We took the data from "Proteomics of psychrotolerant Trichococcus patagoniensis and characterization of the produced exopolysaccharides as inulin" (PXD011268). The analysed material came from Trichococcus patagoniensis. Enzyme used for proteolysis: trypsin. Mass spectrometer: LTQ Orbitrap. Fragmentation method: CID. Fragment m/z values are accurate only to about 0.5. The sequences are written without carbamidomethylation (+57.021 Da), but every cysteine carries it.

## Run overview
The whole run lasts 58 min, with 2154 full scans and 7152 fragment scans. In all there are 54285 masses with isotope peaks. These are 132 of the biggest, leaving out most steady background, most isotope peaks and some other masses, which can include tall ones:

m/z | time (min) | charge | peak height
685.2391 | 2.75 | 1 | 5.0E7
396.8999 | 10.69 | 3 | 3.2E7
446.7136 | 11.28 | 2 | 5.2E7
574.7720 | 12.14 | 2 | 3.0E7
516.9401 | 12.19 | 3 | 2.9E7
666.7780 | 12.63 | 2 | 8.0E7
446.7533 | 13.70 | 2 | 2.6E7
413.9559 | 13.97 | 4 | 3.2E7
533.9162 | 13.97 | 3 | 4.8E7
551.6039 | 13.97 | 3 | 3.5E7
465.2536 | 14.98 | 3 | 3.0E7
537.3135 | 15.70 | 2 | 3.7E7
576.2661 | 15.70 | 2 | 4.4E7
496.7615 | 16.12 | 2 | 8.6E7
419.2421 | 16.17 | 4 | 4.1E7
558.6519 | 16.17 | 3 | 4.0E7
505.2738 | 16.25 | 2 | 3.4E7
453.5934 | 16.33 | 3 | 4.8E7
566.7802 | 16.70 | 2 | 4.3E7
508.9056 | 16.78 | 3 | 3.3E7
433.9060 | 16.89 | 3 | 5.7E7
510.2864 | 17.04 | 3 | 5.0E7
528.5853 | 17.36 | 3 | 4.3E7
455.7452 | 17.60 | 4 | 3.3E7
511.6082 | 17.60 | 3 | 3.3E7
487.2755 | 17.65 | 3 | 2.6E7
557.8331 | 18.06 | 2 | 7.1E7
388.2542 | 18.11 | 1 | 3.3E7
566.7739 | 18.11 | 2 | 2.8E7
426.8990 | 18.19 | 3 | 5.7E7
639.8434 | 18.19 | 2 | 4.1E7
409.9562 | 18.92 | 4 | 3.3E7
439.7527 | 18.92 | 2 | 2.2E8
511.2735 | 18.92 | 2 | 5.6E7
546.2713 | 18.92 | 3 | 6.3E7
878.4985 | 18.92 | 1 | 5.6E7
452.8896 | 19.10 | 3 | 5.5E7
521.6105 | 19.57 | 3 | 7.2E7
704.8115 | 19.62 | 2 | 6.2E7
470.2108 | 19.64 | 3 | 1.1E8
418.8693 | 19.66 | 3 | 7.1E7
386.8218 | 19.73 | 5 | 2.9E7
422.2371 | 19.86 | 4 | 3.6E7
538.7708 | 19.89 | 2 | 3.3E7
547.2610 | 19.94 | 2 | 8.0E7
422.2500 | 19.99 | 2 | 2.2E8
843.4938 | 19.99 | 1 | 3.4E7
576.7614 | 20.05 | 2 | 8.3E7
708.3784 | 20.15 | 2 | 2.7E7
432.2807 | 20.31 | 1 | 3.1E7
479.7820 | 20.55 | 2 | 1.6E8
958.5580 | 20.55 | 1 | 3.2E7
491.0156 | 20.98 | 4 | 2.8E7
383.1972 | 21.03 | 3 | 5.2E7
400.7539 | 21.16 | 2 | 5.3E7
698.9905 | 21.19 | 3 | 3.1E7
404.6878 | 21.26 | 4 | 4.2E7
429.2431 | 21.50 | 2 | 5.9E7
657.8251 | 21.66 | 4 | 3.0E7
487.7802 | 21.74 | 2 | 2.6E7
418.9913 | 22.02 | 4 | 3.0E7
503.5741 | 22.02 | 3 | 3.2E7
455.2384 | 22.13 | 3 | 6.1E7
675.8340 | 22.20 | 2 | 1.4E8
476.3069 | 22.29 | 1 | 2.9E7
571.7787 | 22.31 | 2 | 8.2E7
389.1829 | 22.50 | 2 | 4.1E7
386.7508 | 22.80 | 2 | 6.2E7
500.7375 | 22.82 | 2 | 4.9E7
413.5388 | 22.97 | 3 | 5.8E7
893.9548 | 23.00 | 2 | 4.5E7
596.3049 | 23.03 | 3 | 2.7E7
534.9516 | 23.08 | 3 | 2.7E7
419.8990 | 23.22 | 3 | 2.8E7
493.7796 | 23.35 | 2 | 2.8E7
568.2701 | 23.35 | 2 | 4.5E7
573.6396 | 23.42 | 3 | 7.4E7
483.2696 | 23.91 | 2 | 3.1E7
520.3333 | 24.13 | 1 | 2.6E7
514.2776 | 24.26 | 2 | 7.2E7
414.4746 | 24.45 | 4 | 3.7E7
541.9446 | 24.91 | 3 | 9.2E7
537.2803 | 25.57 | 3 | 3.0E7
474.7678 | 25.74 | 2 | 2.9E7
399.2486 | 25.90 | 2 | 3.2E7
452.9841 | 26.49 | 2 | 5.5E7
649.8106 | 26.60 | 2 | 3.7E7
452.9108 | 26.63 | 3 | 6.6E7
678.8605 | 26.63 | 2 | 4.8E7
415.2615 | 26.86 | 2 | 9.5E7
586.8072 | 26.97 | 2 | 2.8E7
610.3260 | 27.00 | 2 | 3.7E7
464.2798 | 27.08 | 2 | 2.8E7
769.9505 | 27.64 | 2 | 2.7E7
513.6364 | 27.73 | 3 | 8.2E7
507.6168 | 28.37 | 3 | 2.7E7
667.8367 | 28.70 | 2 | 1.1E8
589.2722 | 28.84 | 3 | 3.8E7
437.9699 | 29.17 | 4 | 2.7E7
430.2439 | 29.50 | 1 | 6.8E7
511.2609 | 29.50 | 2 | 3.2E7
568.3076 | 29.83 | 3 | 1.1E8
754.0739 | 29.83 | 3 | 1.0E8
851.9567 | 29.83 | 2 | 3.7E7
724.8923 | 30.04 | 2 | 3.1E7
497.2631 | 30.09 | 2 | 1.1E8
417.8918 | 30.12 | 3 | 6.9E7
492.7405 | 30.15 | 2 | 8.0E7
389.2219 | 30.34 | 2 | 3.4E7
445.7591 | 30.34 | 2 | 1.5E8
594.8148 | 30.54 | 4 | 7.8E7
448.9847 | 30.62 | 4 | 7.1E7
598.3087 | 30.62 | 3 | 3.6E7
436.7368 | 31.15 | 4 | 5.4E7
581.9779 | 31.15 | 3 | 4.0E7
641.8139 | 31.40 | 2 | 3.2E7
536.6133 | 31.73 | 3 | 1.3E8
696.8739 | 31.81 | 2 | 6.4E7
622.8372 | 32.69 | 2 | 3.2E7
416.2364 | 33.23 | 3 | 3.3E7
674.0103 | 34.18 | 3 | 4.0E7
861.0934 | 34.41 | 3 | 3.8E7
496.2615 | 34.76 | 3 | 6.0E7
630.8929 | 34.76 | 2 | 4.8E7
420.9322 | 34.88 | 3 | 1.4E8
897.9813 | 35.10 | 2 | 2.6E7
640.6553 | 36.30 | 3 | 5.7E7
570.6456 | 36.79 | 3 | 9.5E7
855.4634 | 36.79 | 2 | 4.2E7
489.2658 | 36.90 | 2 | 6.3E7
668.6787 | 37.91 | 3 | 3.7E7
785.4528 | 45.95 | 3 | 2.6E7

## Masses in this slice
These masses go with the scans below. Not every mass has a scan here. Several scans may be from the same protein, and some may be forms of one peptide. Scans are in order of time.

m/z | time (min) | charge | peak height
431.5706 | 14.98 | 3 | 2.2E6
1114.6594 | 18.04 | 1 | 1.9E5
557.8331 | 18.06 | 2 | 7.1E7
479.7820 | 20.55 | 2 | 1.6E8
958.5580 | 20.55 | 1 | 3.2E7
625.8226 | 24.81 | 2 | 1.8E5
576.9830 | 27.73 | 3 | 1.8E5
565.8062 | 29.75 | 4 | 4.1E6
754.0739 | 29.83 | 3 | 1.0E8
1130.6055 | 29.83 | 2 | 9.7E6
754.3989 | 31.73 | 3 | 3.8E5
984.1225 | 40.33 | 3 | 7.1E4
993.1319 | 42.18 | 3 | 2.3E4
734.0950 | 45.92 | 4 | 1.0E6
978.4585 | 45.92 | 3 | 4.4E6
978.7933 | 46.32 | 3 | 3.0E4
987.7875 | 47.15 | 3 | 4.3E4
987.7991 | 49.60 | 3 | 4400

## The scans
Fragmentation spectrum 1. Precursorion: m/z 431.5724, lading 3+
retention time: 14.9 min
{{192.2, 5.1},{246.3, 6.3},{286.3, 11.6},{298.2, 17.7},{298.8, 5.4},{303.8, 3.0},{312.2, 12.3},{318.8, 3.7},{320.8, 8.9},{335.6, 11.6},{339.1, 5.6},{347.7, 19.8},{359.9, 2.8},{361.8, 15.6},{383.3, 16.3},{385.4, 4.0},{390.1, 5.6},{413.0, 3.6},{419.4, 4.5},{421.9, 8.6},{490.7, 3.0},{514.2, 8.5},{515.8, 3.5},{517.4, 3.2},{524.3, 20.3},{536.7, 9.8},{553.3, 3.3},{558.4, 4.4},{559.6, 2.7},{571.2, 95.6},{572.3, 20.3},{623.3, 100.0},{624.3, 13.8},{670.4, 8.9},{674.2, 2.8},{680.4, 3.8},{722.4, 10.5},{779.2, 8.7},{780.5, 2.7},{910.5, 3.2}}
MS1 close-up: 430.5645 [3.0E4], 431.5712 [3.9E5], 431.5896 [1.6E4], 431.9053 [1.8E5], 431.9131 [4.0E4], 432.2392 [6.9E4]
Assignment: GVRPNVVGMHAR
P(correct): 0.99
Alternatives: none found
From: Aldehyde-alcohol dehydrogenase (C8U37_1337, A0A2T5I843)
Fragment assignments:
{{192.2, 5.1} [y3 2+],{246.3, 6.3} [y2],{286.3, 11.6} [y5 2+],{298.2, 17.7} [unassigned],{298.8, 5.4} [unassigned],{303.8, 3.0} [unassigned],{312.2, 12.3} [b6 2+],{318.8, 3.7} [unassigned],{320.8, 8.9} [unassigned],{335.6, 11.6} [y6 2+],{339.1, 5.6} [unassigned],{347.7, 19.8} [unassigned],{359.9, 2.8} [unassigned],{361.8, 15.6} [b7 2+],{383.3, 16.3} [y3],{385.4, 4.0} [y7 2+],{390.1, 5.6} [b8 2+],{413.0, 3.6} [unassigned],{419.4, 4.5} [unassigned],{421.9, 8.6} [unassigned],{490.7, 3.0} [y9 2+],{514.2, 8.5} [y4],{515.8, 3.5} [unassigned],{517.4, 3.2} [unassigned],{524.3, 20.3} [b5 or b10 2+],{536.7, 9.8} [unassigned],{553.3, 3.3} [unassigned],{558.4, 4.4} [unassigned],{559.6, 2.7} [unassigned],{571.2, 95.6} [y5],{572.3, 20.3} [y5 13C],{623.3, 100.0} [b6],{624.3, 13.8} [b6 13C],{670.4, 8.9} [y6],{674.2, 2.8} [unassigned],{680.4, 3.8} [unassigned],{722.4, 10.5} [b7],{779.2, 8.7} [b8],{780.5, 2.7} [unassigned],{910.5, 3.2} [b9]}

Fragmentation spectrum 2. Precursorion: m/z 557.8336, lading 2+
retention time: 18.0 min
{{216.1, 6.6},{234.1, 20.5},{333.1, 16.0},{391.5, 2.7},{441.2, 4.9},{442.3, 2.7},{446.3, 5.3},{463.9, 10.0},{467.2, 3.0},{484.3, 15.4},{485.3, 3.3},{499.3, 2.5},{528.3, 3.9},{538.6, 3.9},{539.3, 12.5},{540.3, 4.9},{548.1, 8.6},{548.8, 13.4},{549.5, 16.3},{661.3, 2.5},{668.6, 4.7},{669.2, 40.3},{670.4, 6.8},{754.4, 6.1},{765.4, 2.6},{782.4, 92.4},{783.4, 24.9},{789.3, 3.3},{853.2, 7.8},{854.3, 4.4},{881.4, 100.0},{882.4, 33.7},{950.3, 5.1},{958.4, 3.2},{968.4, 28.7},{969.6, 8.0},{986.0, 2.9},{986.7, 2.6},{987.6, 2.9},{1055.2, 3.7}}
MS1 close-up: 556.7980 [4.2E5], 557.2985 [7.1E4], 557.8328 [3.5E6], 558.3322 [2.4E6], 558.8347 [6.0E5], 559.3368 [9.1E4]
Assignment: RAVNDIIVSK
P(correct): 0.99
Alternatives: none found
From: Aldehyde-alcohol dehydrogenase (C8U37_1337, A0A2T5I843)
Fragment assignments:
{{216.1, 6.6} [y2-H2O],{234.1, 20.5} [y2],{333.1, 16.0} [y3],{391.5, 2.7} [unassigned],{441.2, 4.9} [b4],{442.3, 2.7} [unassigned],{446.3, 5.3} [y4],{463.9, 10.0} [unassigned],{467.2, 3.0} [unassigned],{484.3, 15.4} [unassigned],{485.3, 3.3} [unassigned],{499.3, 2.5} [unassigned],{528.3, 3.9} [a5],{538.6, 3.9} [unassigned],{539.3, 12.5} [b5-NH3],{540.3, 4.9} [b5-NH3 13C],{548.1, 8.6} [unassigned],{548.8, 13.4} [precursor-H2O 2+],{549.5, 16.3} [unassigned],{661.3, 2.5} [unassigned],{668.6, 4.7} [unassigned],{669.2, 40.3} [b6],{670.4, 6.8} [b6 13C],{754.4, 6.1} [a7],{765.4, 2.6} [b7-NH3],{782.4, 92.4} [b7],{783.4, 24.9} [b7 13C],{789.3, 3.3} [unassigned],{853.2, 7.8} [unassigned],{854.3, 4.4} [unassigned],{881.4, 100.0} [b8],{882.4, 33.7} [b8 13C],{950.3, 5.1} [unassigned],{958.4, 3.2} [y9],{968.4, 28.7} [b9],{969.6, 8.0} [unassigned],{986.0, 2.9} [unassigned],{986.7, 2.6} [unassigned],{987.6, 2.9} [unassigned],{1055.2, 3.7} [unassigned]}

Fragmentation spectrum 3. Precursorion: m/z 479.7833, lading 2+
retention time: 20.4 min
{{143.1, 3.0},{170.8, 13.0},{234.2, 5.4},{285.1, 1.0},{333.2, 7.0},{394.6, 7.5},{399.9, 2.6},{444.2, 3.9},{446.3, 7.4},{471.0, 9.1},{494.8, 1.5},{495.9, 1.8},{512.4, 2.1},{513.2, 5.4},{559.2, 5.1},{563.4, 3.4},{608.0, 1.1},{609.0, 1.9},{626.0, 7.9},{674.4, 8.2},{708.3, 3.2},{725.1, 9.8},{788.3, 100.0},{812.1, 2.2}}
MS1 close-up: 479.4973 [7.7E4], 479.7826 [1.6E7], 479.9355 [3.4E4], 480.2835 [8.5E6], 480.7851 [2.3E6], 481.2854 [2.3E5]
Against scan 2, the neutral mass is about 156.10 Da lighter. The peaks in common include scan 2's y2, y3 and y4. Moved by the same mass: that scan's b6 to 513.2 (b5 here), b7 to 626.0 (b6 here), b8 to 725.1 (b7 here), b9 to 812.1 (b8 here).
Assignment: AVNDIIVSK
P(correct): 0.99
Alternatives: none found
From: Aldehyde-alcohol dehydrogenase (C8U37_1337, A0A2T5I843)
Fragment assignments:
{{143.1, 3.0} [a2],{170.8, 13.0} [b2],{234.2, 5.4} [y2],{285.1, 1.0} [unassigned],{333.2, 7.0} [y3],{394.6, 7.5} [y7 2+],{399.9, 2.6} [b4],{444.2, 3.9} [y8 2+],{446.3, 7.4} [y4],{471.0, 9.1} [unassigned],{494.8, 1.5} [unassigned],{495.9, 1.8} [unassigned],{512.4, 2.1} [unassigned],{513.2, 5.4} [b5],{559.2, 5.1} [y5],{563.4, 3.4} [unassigned],{608.0, 1.1} [unassigned],{609.0, 1.9} [unassigned],{626.0, 7.9} [b6],{674.4, 8.2} [y6],{708.3, 3.2} [b7-NH3],{725.1, 9.8} [b7],{788.3, 100.0} [y7],{812.1, 2.2} [b8]}

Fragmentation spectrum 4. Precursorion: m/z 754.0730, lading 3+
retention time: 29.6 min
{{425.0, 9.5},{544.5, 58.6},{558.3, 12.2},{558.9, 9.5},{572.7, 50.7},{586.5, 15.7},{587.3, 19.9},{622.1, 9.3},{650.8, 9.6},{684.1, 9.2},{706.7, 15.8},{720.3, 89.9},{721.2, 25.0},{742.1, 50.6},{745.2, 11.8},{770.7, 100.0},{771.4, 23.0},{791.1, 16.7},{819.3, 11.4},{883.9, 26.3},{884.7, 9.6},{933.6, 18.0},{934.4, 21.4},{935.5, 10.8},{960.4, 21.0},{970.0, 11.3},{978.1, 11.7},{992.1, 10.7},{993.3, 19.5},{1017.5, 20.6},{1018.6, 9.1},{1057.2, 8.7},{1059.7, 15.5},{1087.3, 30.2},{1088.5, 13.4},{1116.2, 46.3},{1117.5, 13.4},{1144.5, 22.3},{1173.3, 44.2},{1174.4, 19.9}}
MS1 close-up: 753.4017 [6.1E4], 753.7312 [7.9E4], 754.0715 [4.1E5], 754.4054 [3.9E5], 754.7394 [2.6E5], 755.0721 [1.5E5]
Assignment: AAYSTGKPALGVGPGNVPAYIEK
P(correct): 0.99
Alternatives: none found
From: Aldehyde-alcohol dehydrogenase (C8U37_1337, A0A2T5I843)
Fragment assignments:
{{425.0, 9.5} [unassigned],{544.5, 58.6} [y10 2+],{558.3, 12.2} [unassigned],{558.9, 9.5} [b12 2+],{572.7, 50.7} [y11 2+],{586.5, 15.7} [unassigned],{587.3, 19.9} [b13 2+],{622.1, 9.3} [y12 2+],{650.8, 9.6} [y13 2+],{684.1, 9.2} [unassigned],{706.7, 15.8} [unassigned],{720.3, 89.9} [y6],{721.2, 25.0} [unassigned],{742.1, 50.6} [unassigned],{745.2, 11.8} [unassigned],{770.7, 100.0} [b17 2+],{771.4, 23.0} [unassigned],{791.1, 16.7} [unassigned],{819.3, 11.4} [y7 or b18 2+],{883.9, 26.3} [y18 2+],{884.7, 9.6} [unassigned],{933.6, 18.0} [y8],{934.4, 21.4} [y19 2+],{935.5, 10.8} [unassigned],{960.4, 21.0} [b10],{970.0, 11.3} [unassigned],{978.1, 11.7} [y20 2+],{992.1, 10.7} [unassigned],{993.3, 19.5} [b21 2+],{1017.5, 20.6} [b11],{1018.6, 9.1} [b11 13C],{1057.2, 8.7} [unassigned],{1059.7, 15.5} [y21 2+],{1087.3, 30.2} [y10],{1088.5, 13.4} [y10 13C],{1116.2, 46.3} [unassigned],{1117.5, 13.4} [unassigned],{1144.5, 22.3} [y11],{1173.3, 44.2} [b13],{1174.4, 19.9} [b13 13C]}

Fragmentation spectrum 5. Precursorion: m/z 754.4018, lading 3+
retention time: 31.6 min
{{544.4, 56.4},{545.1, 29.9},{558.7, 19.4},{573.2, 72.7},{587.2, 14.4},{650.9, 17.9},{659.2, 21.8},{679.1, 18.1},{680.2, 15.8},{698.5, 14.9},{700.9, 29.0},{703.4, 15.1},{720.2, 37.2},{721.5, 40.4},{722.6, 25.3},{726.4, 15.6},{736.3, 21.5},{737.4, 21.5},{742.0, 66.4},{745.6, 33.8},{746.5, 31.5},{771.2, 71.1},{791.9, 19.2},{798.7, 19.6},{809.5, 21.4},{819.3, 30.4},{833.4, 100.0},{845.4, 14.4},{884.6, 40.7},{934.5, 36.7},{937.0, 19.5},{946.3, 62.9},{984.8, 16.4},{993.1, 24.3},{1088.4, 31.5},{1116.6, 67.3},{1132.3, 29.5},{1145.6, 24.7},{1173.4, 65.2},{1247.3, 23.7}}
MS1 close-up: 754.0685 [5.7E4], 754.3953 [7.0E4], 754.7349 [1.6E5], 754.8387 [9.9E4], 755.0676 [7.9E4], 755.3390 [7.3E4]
Against scan 4, the neutral mass is about 0.99 Da heavier. The peaks in common include that scan's b12 2+, b13, b13 2+, b17 2+, y6 and y11 2+.
Assignment: AAYSTGKPALGVGPGN[Deamidated]VPAYIEK
P(correct): 0.75
Alternatives: other 0.25
From: Aldehyde-alcohol dehydrogenase (C8U37_1337, A0A2T5I843), if the peptide is right
Fragment assignments:
{{544.4, 56.4} [unassigned],{545.1, 29.9} [unassigned],{558.7, 19.4} [b12 2+],{573.2, 72.7} [y11 2+],{587.2, 14.4} [b13 2+],{650.9, 17.9} [unassigned],{659.2, 21.8} [unassigned],{679.1, 18.1} [b7],{680.2, 15.8} [unassigned],{698.5, 14.9} [unassigned],{700.9, 29.0} [unassigned],{703.4, 15.1} [unassigned],{720.2, 37.2} [y6],{721.5, 40.4} [b16 2+],{722.6, 25.3} [unassigned],{726.4, 15.6} [unassigned],{736.3, 21.5} [unassigned],{737.4, 21.5} [unassigned],{742.0, 66.4} [unassigned],{745.6, 33.8} [unassigned],{746.5, 31.5} [unassigned],{771.2, 71.1} [b17 2+],{791.9, 19.2} [y16 2+],{798.7, 19.6} [unassigned],{809.5, 21.4} [unassigned],{819.3, 30.4} [y7],{833.4, 100.0} [unassigned],{845.4, 14.4} [unassigned],{884.6, 40.7} [y18 2+],{934.5, 36.7} [y8],{937.0, 19.5} [b20 2+],{946.3, 62.9} [unassigned],{984.8, 16.4} [unassigned],{993.1, 24.3} [unassigned],{1088.4, 31.5} [y10],{1116.6, 67.3} [b12],{1132.3, 29.5} [unassigned],{1145.6, 24.7} [y11],{1173.4, 65.2} [b13],{1247.3, 23.7} [unassigned]}

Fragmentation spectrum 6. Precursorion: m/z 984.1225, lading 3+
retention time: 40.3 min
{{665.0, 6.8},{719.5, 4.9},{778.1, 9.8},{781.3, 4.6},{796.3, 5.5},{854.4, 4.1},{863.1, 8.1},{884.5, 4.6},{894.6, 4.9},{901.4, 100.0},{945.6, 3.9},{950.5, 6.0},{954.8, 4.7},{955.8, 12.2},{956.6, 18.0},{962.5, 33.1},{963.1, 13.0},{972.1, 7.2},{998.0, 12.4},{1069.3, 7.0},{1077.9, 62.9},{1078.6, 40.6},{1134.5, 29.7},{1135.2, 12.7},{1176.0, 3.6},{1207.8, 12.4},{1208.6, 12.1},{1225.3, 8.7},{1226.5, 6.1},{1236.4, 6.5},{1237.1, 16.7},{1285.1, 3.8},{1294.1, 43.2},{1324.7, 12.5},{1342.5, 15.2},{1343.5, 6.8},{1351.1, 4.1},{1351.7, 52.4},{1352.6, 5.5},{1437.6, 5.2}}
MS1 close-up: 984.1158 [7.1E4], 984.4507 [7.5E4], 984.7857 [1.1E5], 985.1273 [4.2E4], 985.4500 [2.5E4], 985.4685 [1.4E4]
Assignment: TFDN[Deamidated]GM[Oxidation]ICASEQAAIVDSEIYDEVKK
P(correct): 0.85
Alternatives: other 0.15
From: Aldehyde-alcohol dehydrogenase (C8U37_1337, A0A2T5I843)
Fragment assignments:
{{665.0, 6.8} [unassigned],{719.5, 4.9} [unassigned],{778.1, 9.8} [unassigned],{781.3, 4.6} [unassigned],{796.3, 5.5} [b7],{854.4, 4.1} [unassigned],{863.1, 8.1} [y23 3+ or b16 2+],{884.5, 4.6} [unassigned],{894.6, 4.9} [y7],{901.4, 100.0} [y24 3+],{945.6, 3.9} [unassigned],{950.5, 6.0} [unassigned],{954.8, 4.7} [unassigned],{955.8, 12.2} [b18-H2O 2+],{956.6, 18.0} [b8],{962.5, 33.1} [y17 2+],{963.1, 13.0} [unassigned],{972.1, 7.2} [unassigned],{998.0, 12.4} [y18 2+],{1069.3, 7.0} [unassigned],{1077.9, 62.9} [y19 2+],{1078.6, 40.6} [unassigned],{1134.5, 29.7} [y20 2+],{1135.2, 12.7} [unassigned],{1176.0, 3.6} [unassigned],{1207.8, 12.4} [y10-H2O or y21 2+],{1208.6, 12.1} [unassigned],{1225.3, 8.7} [unassigned],{1226.5, 6.1} [unassigned],{1236.4, 6.5} [unassigned],{1237.1, 16.7} [y22 2+],{1285.1, 3.8} [y23-H2O 2+],{1294.1, 43.2} [y23 2+],{1324.7, 12.5} [y11],{1342.5, 15.2} [unassigned],{1343.5, 6.8} [unassigned],{1351.1, 4.1} [unassigned],{1351.7, 52.4} [y24 2+],{1352.6, 5.5} [unassigned],{1437.6, 5.2} [y12]}

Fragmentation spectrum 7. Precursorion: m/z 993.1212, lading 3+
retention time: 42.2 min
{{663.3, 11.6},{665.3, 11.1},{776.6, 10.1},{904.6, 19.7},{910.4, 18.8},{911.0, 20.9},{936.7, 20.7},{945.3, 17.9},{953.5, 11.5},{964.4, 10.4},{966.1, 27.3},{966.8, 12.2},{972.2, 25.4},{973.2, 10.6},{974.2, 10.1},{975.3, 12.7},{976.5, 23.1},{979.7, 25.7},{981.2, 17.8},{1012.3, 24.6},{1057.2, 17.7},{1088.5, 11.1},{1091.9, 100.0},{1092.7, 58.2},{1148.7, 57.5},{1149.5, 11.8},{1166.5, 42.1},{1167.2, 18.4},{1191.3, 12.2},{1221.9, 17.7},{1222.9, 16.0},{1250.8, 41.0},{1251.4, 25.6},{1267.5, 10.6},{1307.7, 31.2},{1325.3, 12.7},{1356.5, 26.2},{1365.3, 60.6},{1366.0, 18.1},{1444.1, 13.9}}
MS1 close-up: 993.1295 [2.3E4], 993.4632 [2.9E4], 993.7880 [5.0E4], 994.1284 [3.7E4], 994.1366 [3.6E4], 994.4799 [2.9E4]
Assignment: TFDNGM[Oxidation]ICAS[Formyl]EQAAIVDSEIYDEVKK
P(correct): 0.20
Alternatives: TFDNGM[Oxidation]ICASEQAAIVDS[Formyl]EIYDEVKK 0.15; other 0.65
From: Aldehyde-alcohol dehydrogenase (C8U37_1337, A0A2T5I843), if the peptide is right
Fragment assignments (first sequence):
{{663.3, 11.6} [unassigned],{665.3, 11.1} [unassigned],{776.6, 10.1} [unassigned],{904.6, 19.7} [unassigned],{910.4, 18.8} [unassigned],{911.0, 20.9} [unassigned],{936.7, 20.7} [unassigned],{945.3, 17.9} [unassigned],{953.5, 11.5} [unassigned],{964.4, 10.4} [unassigned],{966.1, 27.3} [unassigned],{966.8, 12.2} [unassigned],{972.2, 25.4} [unassigned],{973.2, 10.6} [unassigned],{974.2, 10.1} [unassigned],{975.3, 12.7} [unassigned],{976.5, 23.1} [y17 2+],{979.7, 25.7} [unassigned],{981.2, 17.8} [unassigned],{1012.3, 24.6} [y18 2+],{1057.2, 17.7} [unassigned],{1088.5, 11.1} [unassigned],{1091.9, 100.0} [y19 2+],{1092.7, 58.2} [unassigned],{1148.7, 57.5} [y20 2+],{1149.5, 11.8} [unassigned],{1166.5, 42.1} [unassigned],{1167.2, 18.4} [unassigned],{1191.3, 12.2} [unassigned],{1221.9, 17.7} [unassigned],{1222.9, 16.0} [unassigned],{1250.8, 41.0} [y22 2+],{1251.4, 25.6} [unassigned],{1267.5, 10.6} [unassigned],{1307.7, 31.2} [y23 2+],{1325.3, 12.7} [unassigned],{1356.5, 26.2} [unassigned],{1365.3, 60.6} [y24 2+],{1366.0, 18.1} [unassigned],{1444.1, 13.9} [unassigned]}

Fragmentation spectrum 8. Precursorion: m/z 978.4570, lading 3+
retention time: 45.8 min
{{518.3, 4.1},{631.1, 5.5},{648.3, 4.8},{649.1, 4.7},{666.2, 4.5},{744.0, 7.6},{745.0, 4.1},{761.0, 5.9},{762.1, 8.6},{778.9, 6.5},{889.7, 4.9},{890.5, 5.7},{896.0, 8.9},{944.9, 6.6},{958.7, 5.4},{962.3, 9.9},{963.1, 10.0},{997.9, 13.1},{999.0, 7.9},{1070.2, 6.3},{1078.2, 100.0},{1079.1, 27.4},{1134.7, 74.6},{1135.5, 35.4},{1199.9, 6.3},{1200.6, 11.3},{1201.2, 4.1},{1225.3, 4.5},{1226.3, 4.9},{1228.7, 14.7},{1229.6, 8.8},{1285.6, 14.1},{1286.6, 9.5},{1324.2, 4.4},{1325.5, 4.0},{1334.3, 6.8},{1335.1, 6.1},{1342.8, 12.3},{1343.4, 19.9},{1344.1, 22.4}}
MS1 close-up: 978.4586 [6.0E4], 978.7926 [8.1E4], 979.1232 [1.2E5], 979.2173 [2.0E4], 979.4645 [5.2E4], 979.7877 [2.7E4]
Against scan 6, the neutral mass is about 17.00 Da lighter. Shared peaks include that scan's y17 2+, y18 2+, y19 2+ and y20 2+. Shifted by that mass, divided by the ion's charge: that scan's y22 2+ to 1228.7, y23 2+ to 1285.6, y24 2+ to 1343.4, y24 3+ to 896.0.
Assignment: TFDNGMICASEQAAIVDSEIYDEVKK
P(correct): 0.90
Alternatives: none found
From: Aldehyde-alcohol dehydrogenase (C8U37_1337, A0A2T5I843)
Fragment assignments:
{{518.3, 4.1} [b5-NH3],{631.1, 5.5} [unassigned],{648.3, 4.8} [b6-H2O],{649.1, 4.7} [unassigned],{666.2, 4.5} [b6],{744.0, 7.6} [unassigned],{745.0, 4.1} [unassigned],{761.0, 5.9} [unassigned],{762.1, 8.6} [unassigned],{778.9, 6.5} [unassigned],{889.7, 4.9} [unassigned],{890.5, 5.7} [unassigned],{896.0, 8.9} [y24 3+],{944.9, 6.6} [y25 3+],{958.7, 5.4} [unassigned],{962.3, 9.9} [y17 2+],{963.1, 10.0} [unassigned],{997.9, 13.1} [y18 2+],{999.0, 7.9} [unassigned],{1070.2, 6.3} [unassigned],{1078.2, 100.0} [y19 2+],{1079.1, 27.4} [unassigned],{1134.7, 74.6} [y20 2+],{1135.5, 35.4} [unassigned],{1199.9, 6.3} [unassigned],{1200.6, 11.3} [y21 2+],{1201.2, 4.1} [unassigned],{1225.3, 4.5} [unassigned],{1226.3, 4.9} [unassigned],{1228.7, 14.7} [y22 2+],{1229.6, 8.8} [unassigned],{1285.6, 14.1} [y23 2+],{1286.6, 9.5} [unassigned],{1324.2, 4.4} [unassigned],{1325.5, 4.0} [unassigned],{1334.3, 6.8} [y24-H2O 2+],{1335.1, 6.1} [unassigned],{1342.8, 12.3} [unassigned],{1343.4, 19.9} [y24 2+],{1344.1, 22.4} [unassigned]}

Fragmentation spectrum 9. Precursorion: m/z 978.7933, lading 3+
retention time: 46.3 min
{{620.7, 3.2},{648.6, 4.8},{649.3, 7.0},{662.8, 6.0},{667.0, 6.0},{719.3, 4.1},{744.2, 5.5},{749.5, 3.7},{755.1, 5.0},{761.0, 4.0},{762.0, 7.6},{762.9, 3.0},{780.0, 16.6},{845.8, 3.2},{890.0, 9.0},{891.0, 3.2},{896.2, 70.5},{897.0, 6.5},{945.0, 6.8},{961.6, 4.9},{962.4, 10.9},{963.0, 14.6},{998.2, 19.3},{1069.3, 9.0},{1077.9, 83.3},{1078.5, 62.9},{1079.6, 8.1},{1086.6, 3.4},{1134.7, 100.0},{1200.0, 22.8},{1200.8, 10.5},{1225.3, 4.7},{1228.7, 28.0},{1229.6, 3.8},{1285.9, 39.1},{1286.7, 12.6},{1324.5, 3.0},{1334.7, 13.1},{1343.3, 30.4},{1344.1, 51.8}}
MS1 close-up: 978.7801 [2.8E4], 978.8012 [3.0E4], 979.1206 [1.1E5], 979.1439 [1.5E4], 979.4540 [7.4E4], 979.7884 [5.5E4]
Compared with scan 8, this peptide measures about 1.01 Da heavier. Recurring here: that scan's y17 2+, y18 2+, y20 2+, y22 2+, y23 2+, y24 2+ and y24 3+.
Assignment: TFDN[Deamidated]GMICASEQAAIVDSEIYDEVKK
P(correct): 0.70
Alternatives: TFDNGMICASEQAAIVDSEIYDEVKK isolated at M+1 0.15; other 0.15
From: Aldehyde-alcohol dehydrogenase (C8U37_1337, A0A2T5I843)
Fragment assignments (first sequence):
{{620.7, 3.2} [unassigned],{648.6, 4.8} [unassigned],{649.3, 7.0} [b6-H2O],{662.8, 6.0} [unassigned],{667.0, 6.0} [unassigned],{719.3, 4.1} [unassigned],{744.2, 5.5} [unassigned],{749.5, 3.7} [b14 2+],{755.1, 5.0} [y13 2+],{761.0, 4.0} [unassigned],{762.0, 7.6} [unassigned],{762.9, 3.0} [unassigned],{780.0, 16.6} [unassigned],{845.8, 3.2} [unassigned],{890.0, 9.0} [unassigned],{891.0, 3.2} [unassigned],{896.2, 70.5} [y24 3+],{897.0, 6.5} [unassigned],{945.0, 6.8} [unassigned],{961.6, 4.9} [unassigned],{962.4, 10.9} [y17 2+],{963.0, 14.6} [unassigned],{998.2, 19.3} [y18 2+],{1069.3, 9.0} [unassigned],{1077.9, 83.3} [b20 2+ or y19 2+],{1078.5, 62.9} [unassigned],{1079.6, 8.1} [unassigned],{1086.6, 3.4} [unassigned],{1134.7, 100.0} [y20 2+],{1200.0, 22.8} [y21 2+],{1200.8, 10.5} [unassigned],{1225.3, 4.7} [unassigned],{1228.7, 28.0} [y22 2+],{1229.6, 3.8} [unassigned],{1285.9, 39.1} [y23 2+],{1286.7, 12.6} [unassigned],{1324.5, 3.0} [y11],{1334.7, 13.1} [y24-H2O 2+],{1343.3, 30.4} [y24 2+],{1344.1, 51.8} [unassigned]}

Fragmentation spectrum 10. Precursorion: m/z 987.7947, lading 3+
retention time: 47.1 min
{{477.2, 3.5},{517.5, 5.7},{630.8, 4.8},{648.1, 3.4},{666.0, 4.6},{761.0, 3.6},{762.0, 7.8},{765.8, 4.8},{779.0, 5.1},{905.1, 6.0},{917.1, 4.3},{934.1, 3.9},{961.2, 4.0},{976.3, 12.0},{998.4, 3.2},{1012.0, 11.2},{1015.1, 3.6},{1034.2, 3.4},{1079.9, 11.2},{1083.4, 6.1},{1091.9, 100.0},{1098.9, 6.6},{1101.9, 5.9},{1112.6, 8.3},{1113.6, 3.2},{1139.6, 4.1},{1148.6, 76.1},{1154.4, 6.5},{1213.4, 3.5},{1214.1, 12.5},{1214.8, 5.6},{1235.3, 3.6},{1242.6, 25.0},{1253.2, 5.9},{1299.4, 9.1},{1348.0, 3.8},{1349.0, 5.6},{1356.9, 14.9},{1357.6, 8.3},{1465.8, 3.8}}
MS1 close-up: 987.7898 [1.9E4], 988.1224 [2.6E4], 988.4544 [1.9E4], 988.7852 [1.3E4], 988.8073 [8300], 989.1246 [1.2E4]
Assignment: TFDNGMICASEQAAIVDS[Formyl]EIYDEVKK
P(correct): 0.30
Alternatives: other 0.70
From: Aldehyde-alcohol dehydrogenase (C8U37_1337, A0A2T5I843), if the peptide is right
Fragment assignments:
{{477.2, 3.5} [unassigned],{517.5, 5.7} [unassigned],{630.8, 4.8} [unassigned],{648.1, 3.4} [unassigned],{666.0, 4.6} [b6],{761.0, 3.6} [b7-H2O],{762.0, 7.8} [b7-NH3],{765.8, 4.8} [unassigned],{779.0, 5.1} [b7],{905.1, 6.0} [unassigned],{917.1, 4.3} [unassigned],{934.1, 3.9} [unassigned],{961.2, 4.0} [unassigned],{976.3, 12.0} [y17 2+],{998.4, 3.2} [unassigned],{1012.0, 11.2} [y18 2+],{1015.1, 3.6} [unassigned],{1034.2, 3.4} [b19 2+],{1079.9, 11.2} [b10-NH3],{1083.4, 6.1} [unassigned],{1091.9, 100.0} [y19 2+],{1098.9, 6.6} [unassigned],{1101.9, 5.9} [unassigned],{1112.6, 8.3} [unassigned],{1113.6, 3.2} [unassigned],{1139.6, 4.1} [unassigned],{1148.6, 76.1} [y20 2+],{1154.4, 6.5} [unassigned],{1213.4, 3.5} [unassigned],{1214.1, 12.5} [y21 2+],{1214.8, 5.6} [unassigned],{1235.3, 3.6} [y10-H2O],{1242.6, 25.0} [y22 2+],{1253.2, 5.9} [y10],{1299.4, 9.1} [y23 2+],{1348.0, 3.8} [y24-H2O 2+],{1349.0, 5.6} [unassigned],{1356.9, 14.9} [y24 2+],{1357.6, 8.3} [unassigned],{1465.8, 3.8} [unassigned]}

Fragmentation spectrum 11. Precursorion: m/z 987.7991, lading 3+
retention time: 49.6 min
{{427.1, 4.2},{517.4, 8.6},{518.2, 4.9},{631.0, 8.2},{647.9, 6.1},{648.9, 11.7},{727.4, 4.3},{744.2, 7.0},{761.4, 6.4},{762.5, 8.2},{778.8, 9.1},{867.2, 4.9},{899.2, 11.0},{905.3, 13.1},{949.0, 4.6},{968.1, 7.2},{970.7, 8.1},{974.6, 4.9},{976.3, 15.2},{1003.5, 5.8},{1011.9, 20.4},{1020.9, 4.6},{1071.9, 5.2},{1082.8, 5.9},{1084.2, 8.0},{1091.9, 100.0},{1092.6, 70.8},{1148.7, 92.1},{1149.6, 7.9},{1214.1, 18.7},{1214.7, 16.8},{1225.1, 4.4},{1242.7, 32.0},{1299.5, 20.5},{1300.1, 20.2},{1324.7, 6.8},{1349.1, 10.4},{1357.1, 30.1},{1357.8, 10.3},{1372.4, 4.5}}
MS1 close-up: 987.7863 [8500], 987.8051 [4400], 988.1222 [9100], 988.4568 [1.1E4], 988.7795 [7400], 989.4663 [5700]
Assignment: TFDNGMICAS[Formyl]EQAAIVDSEIYDEVKK
P(correct): 0.35
Alternatives: other 0.65
From: Aldehyde-alcohol dehydrogenase (C8U37_1337, A0A2T5I843), if the peptide is right
Fragment assignments:
{{427.1, 4.2} [unassigned],{517.4, 8.6} [b5-H2O],{518.2, 4.9} [unassigned],{631.0, 8.2} [unassigned],{647.9, 6.1} [unassigned],{648.9, 11.7} [unassigned],{727.4, 4.3} [b13 2+],{744.2, 7.0} [unassigned],{761.4, 6.4} [b7-H2O],{762.5, 8.2} [unassigned],{778.8, 9.1} [unassigned],{867.2, 4.9} [unassigned],{899.2, 11.0} [y24-H2O 3+],{905.3, 13.1} [y24 3+],{949.0, 4.6} [unassigned],{968.1, 7.2} [unassigned],{970.7, 8.1} [unassigned],{974.6, 4.9} [unassigned],{976.3, 15.2} [y17 2+],{1003.5, 5.8} [unassigned],{1011.9, 20.4} [y18 2+],{1020.9, 4.6} [unassigned],{1071.9, 5.2} [unassigned],{1082.8, 5.9} [unassigned],{1084.2, 8.0} [unassigned],{1091.9, 100.0} [y19 2+],{1092.6, 70.8} [unassigned],{1148.7, 92.1} [y20 2+],{1149.6, 7.9} [unassigned],{1214.1, 18.7} [y21 2+],{1214.7, 16.8} [unassigned],{1225.1, 4.4} [unassigned],{1242.7, 32.0} [y22 2+],{1299.5, 20.5} [y23 2+],{1300.1, 20.2} [unassigned],{1324.7, 6.8} [y11],{1349.1, 10.4} [unassigned],{1357.1, 30.1} [y24 2+],{1357.8, 10.3} [unassigned],{1372.4, 4.5} [unassigned]}

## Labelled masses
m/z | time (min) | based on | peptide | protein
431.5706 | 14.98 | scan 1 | GVRPNVVGMHAR | Aldehyde-alcohol dehydrogenase (A0A2T5I843)
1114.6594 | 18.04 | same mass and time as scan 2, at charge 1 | RAVNDIIVSK | Aldehyde-alcohol dehydrogenase (A0A2T5I843)
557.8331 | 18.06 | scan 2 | RAVNDIIVSK | Aldehyde-alcohol dehydrogenase (A0A2T5I843)
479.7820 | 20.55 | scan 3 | AVNDIIVSK | Aldehyde-alcohol dehydrogenase (A0A2T5I843)
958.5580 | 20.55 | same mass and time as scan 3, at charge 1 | AVNDIIVSK | Aldehyde-alcohol dehydrogenase (A0A2T5I843)
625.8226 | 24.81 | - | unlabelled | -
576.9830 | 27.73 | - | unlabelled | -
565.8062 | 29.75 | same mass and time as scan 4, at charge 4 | AAYSTGKPALGVGPGNVPAYIEK | Aldehyde-alcohol dehydrogenase (A0A2T5I843)
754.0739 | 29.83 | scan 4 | AAYSTGKPALGVGPGNVPAYIEK | Aldehyde-alcohol dehydrogenase (A0A2T5I843)
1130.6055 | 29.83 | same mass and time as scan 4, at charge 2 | AAYSTGKPALGVGPGNVPAYIEK | Aldehyde-alcohol dehydrogenase (A0A2T5I843)
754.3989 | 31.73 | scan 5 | AAYSTGKPALGVGPGN[Deamidated]VPAYIEK (uncertain) | Aldehyde-alcohol dehydrogenase (A0A2T5I843), if the peptide is right
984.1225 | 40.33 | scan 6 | TFDN[Deamidated]GM[Oxidation]ICASEQAAIVDSEIYDEVKK | Aldehyde-alcohol dehydrogenase (A0A2T5I843)
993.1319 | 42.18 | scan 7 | TFDNGM[Oxidation]ICAS[Formyl]EQAAIVDSEIYDEVKK (only a guess) | Aldehyde-alcohol dehydrogenase (A0A2T5I843), if the peptide is right
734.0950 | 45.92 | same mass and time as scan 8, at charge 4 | TFDNGMICASEQAAIVDSEIYDEVKK | Aldehyde-alcohol dehydrogenase (A0A2T5I843)
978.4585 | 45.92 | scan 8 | TFDNGMICASEQAAIVDSEIYDEVKK | Aldehyde-alcohol dehydrogenase (A0A2T5I843)
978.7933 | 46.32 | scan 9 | TFDN[Deamidated]GMICASEQAAIVDSEIYDEVKK (uncertain) | Aldehyde-alcohol dehydrogenase (A0A2T5I843)
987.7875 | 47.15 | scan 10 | TFDNGMICASEQAAIVDS[Formyl]EIYDEVKK (only a guess) | Aldehyde-alcohol dehydrogenase (A0A2T5I843), if the peptide is right
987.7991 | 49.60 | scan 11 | TFDNGMICAS[Formyl]EQAAIVDSEIYDEVKK (only a guess) | Aldehyde-alcohol dehydrogenase (A0A2T5I843), if the peptide is right

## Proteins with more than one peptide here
- Scans 1, 2, 3, 4, 6, 8 and 9: 5 peptides of Aldehyde-alcohol dehydrogenase (C8U37_1337, A0A2T5I843). These scans cover residues 213-235, 241-276 and 305-316 of its 867 residues. Scans 5, 7, 10 and 11 may belong here too.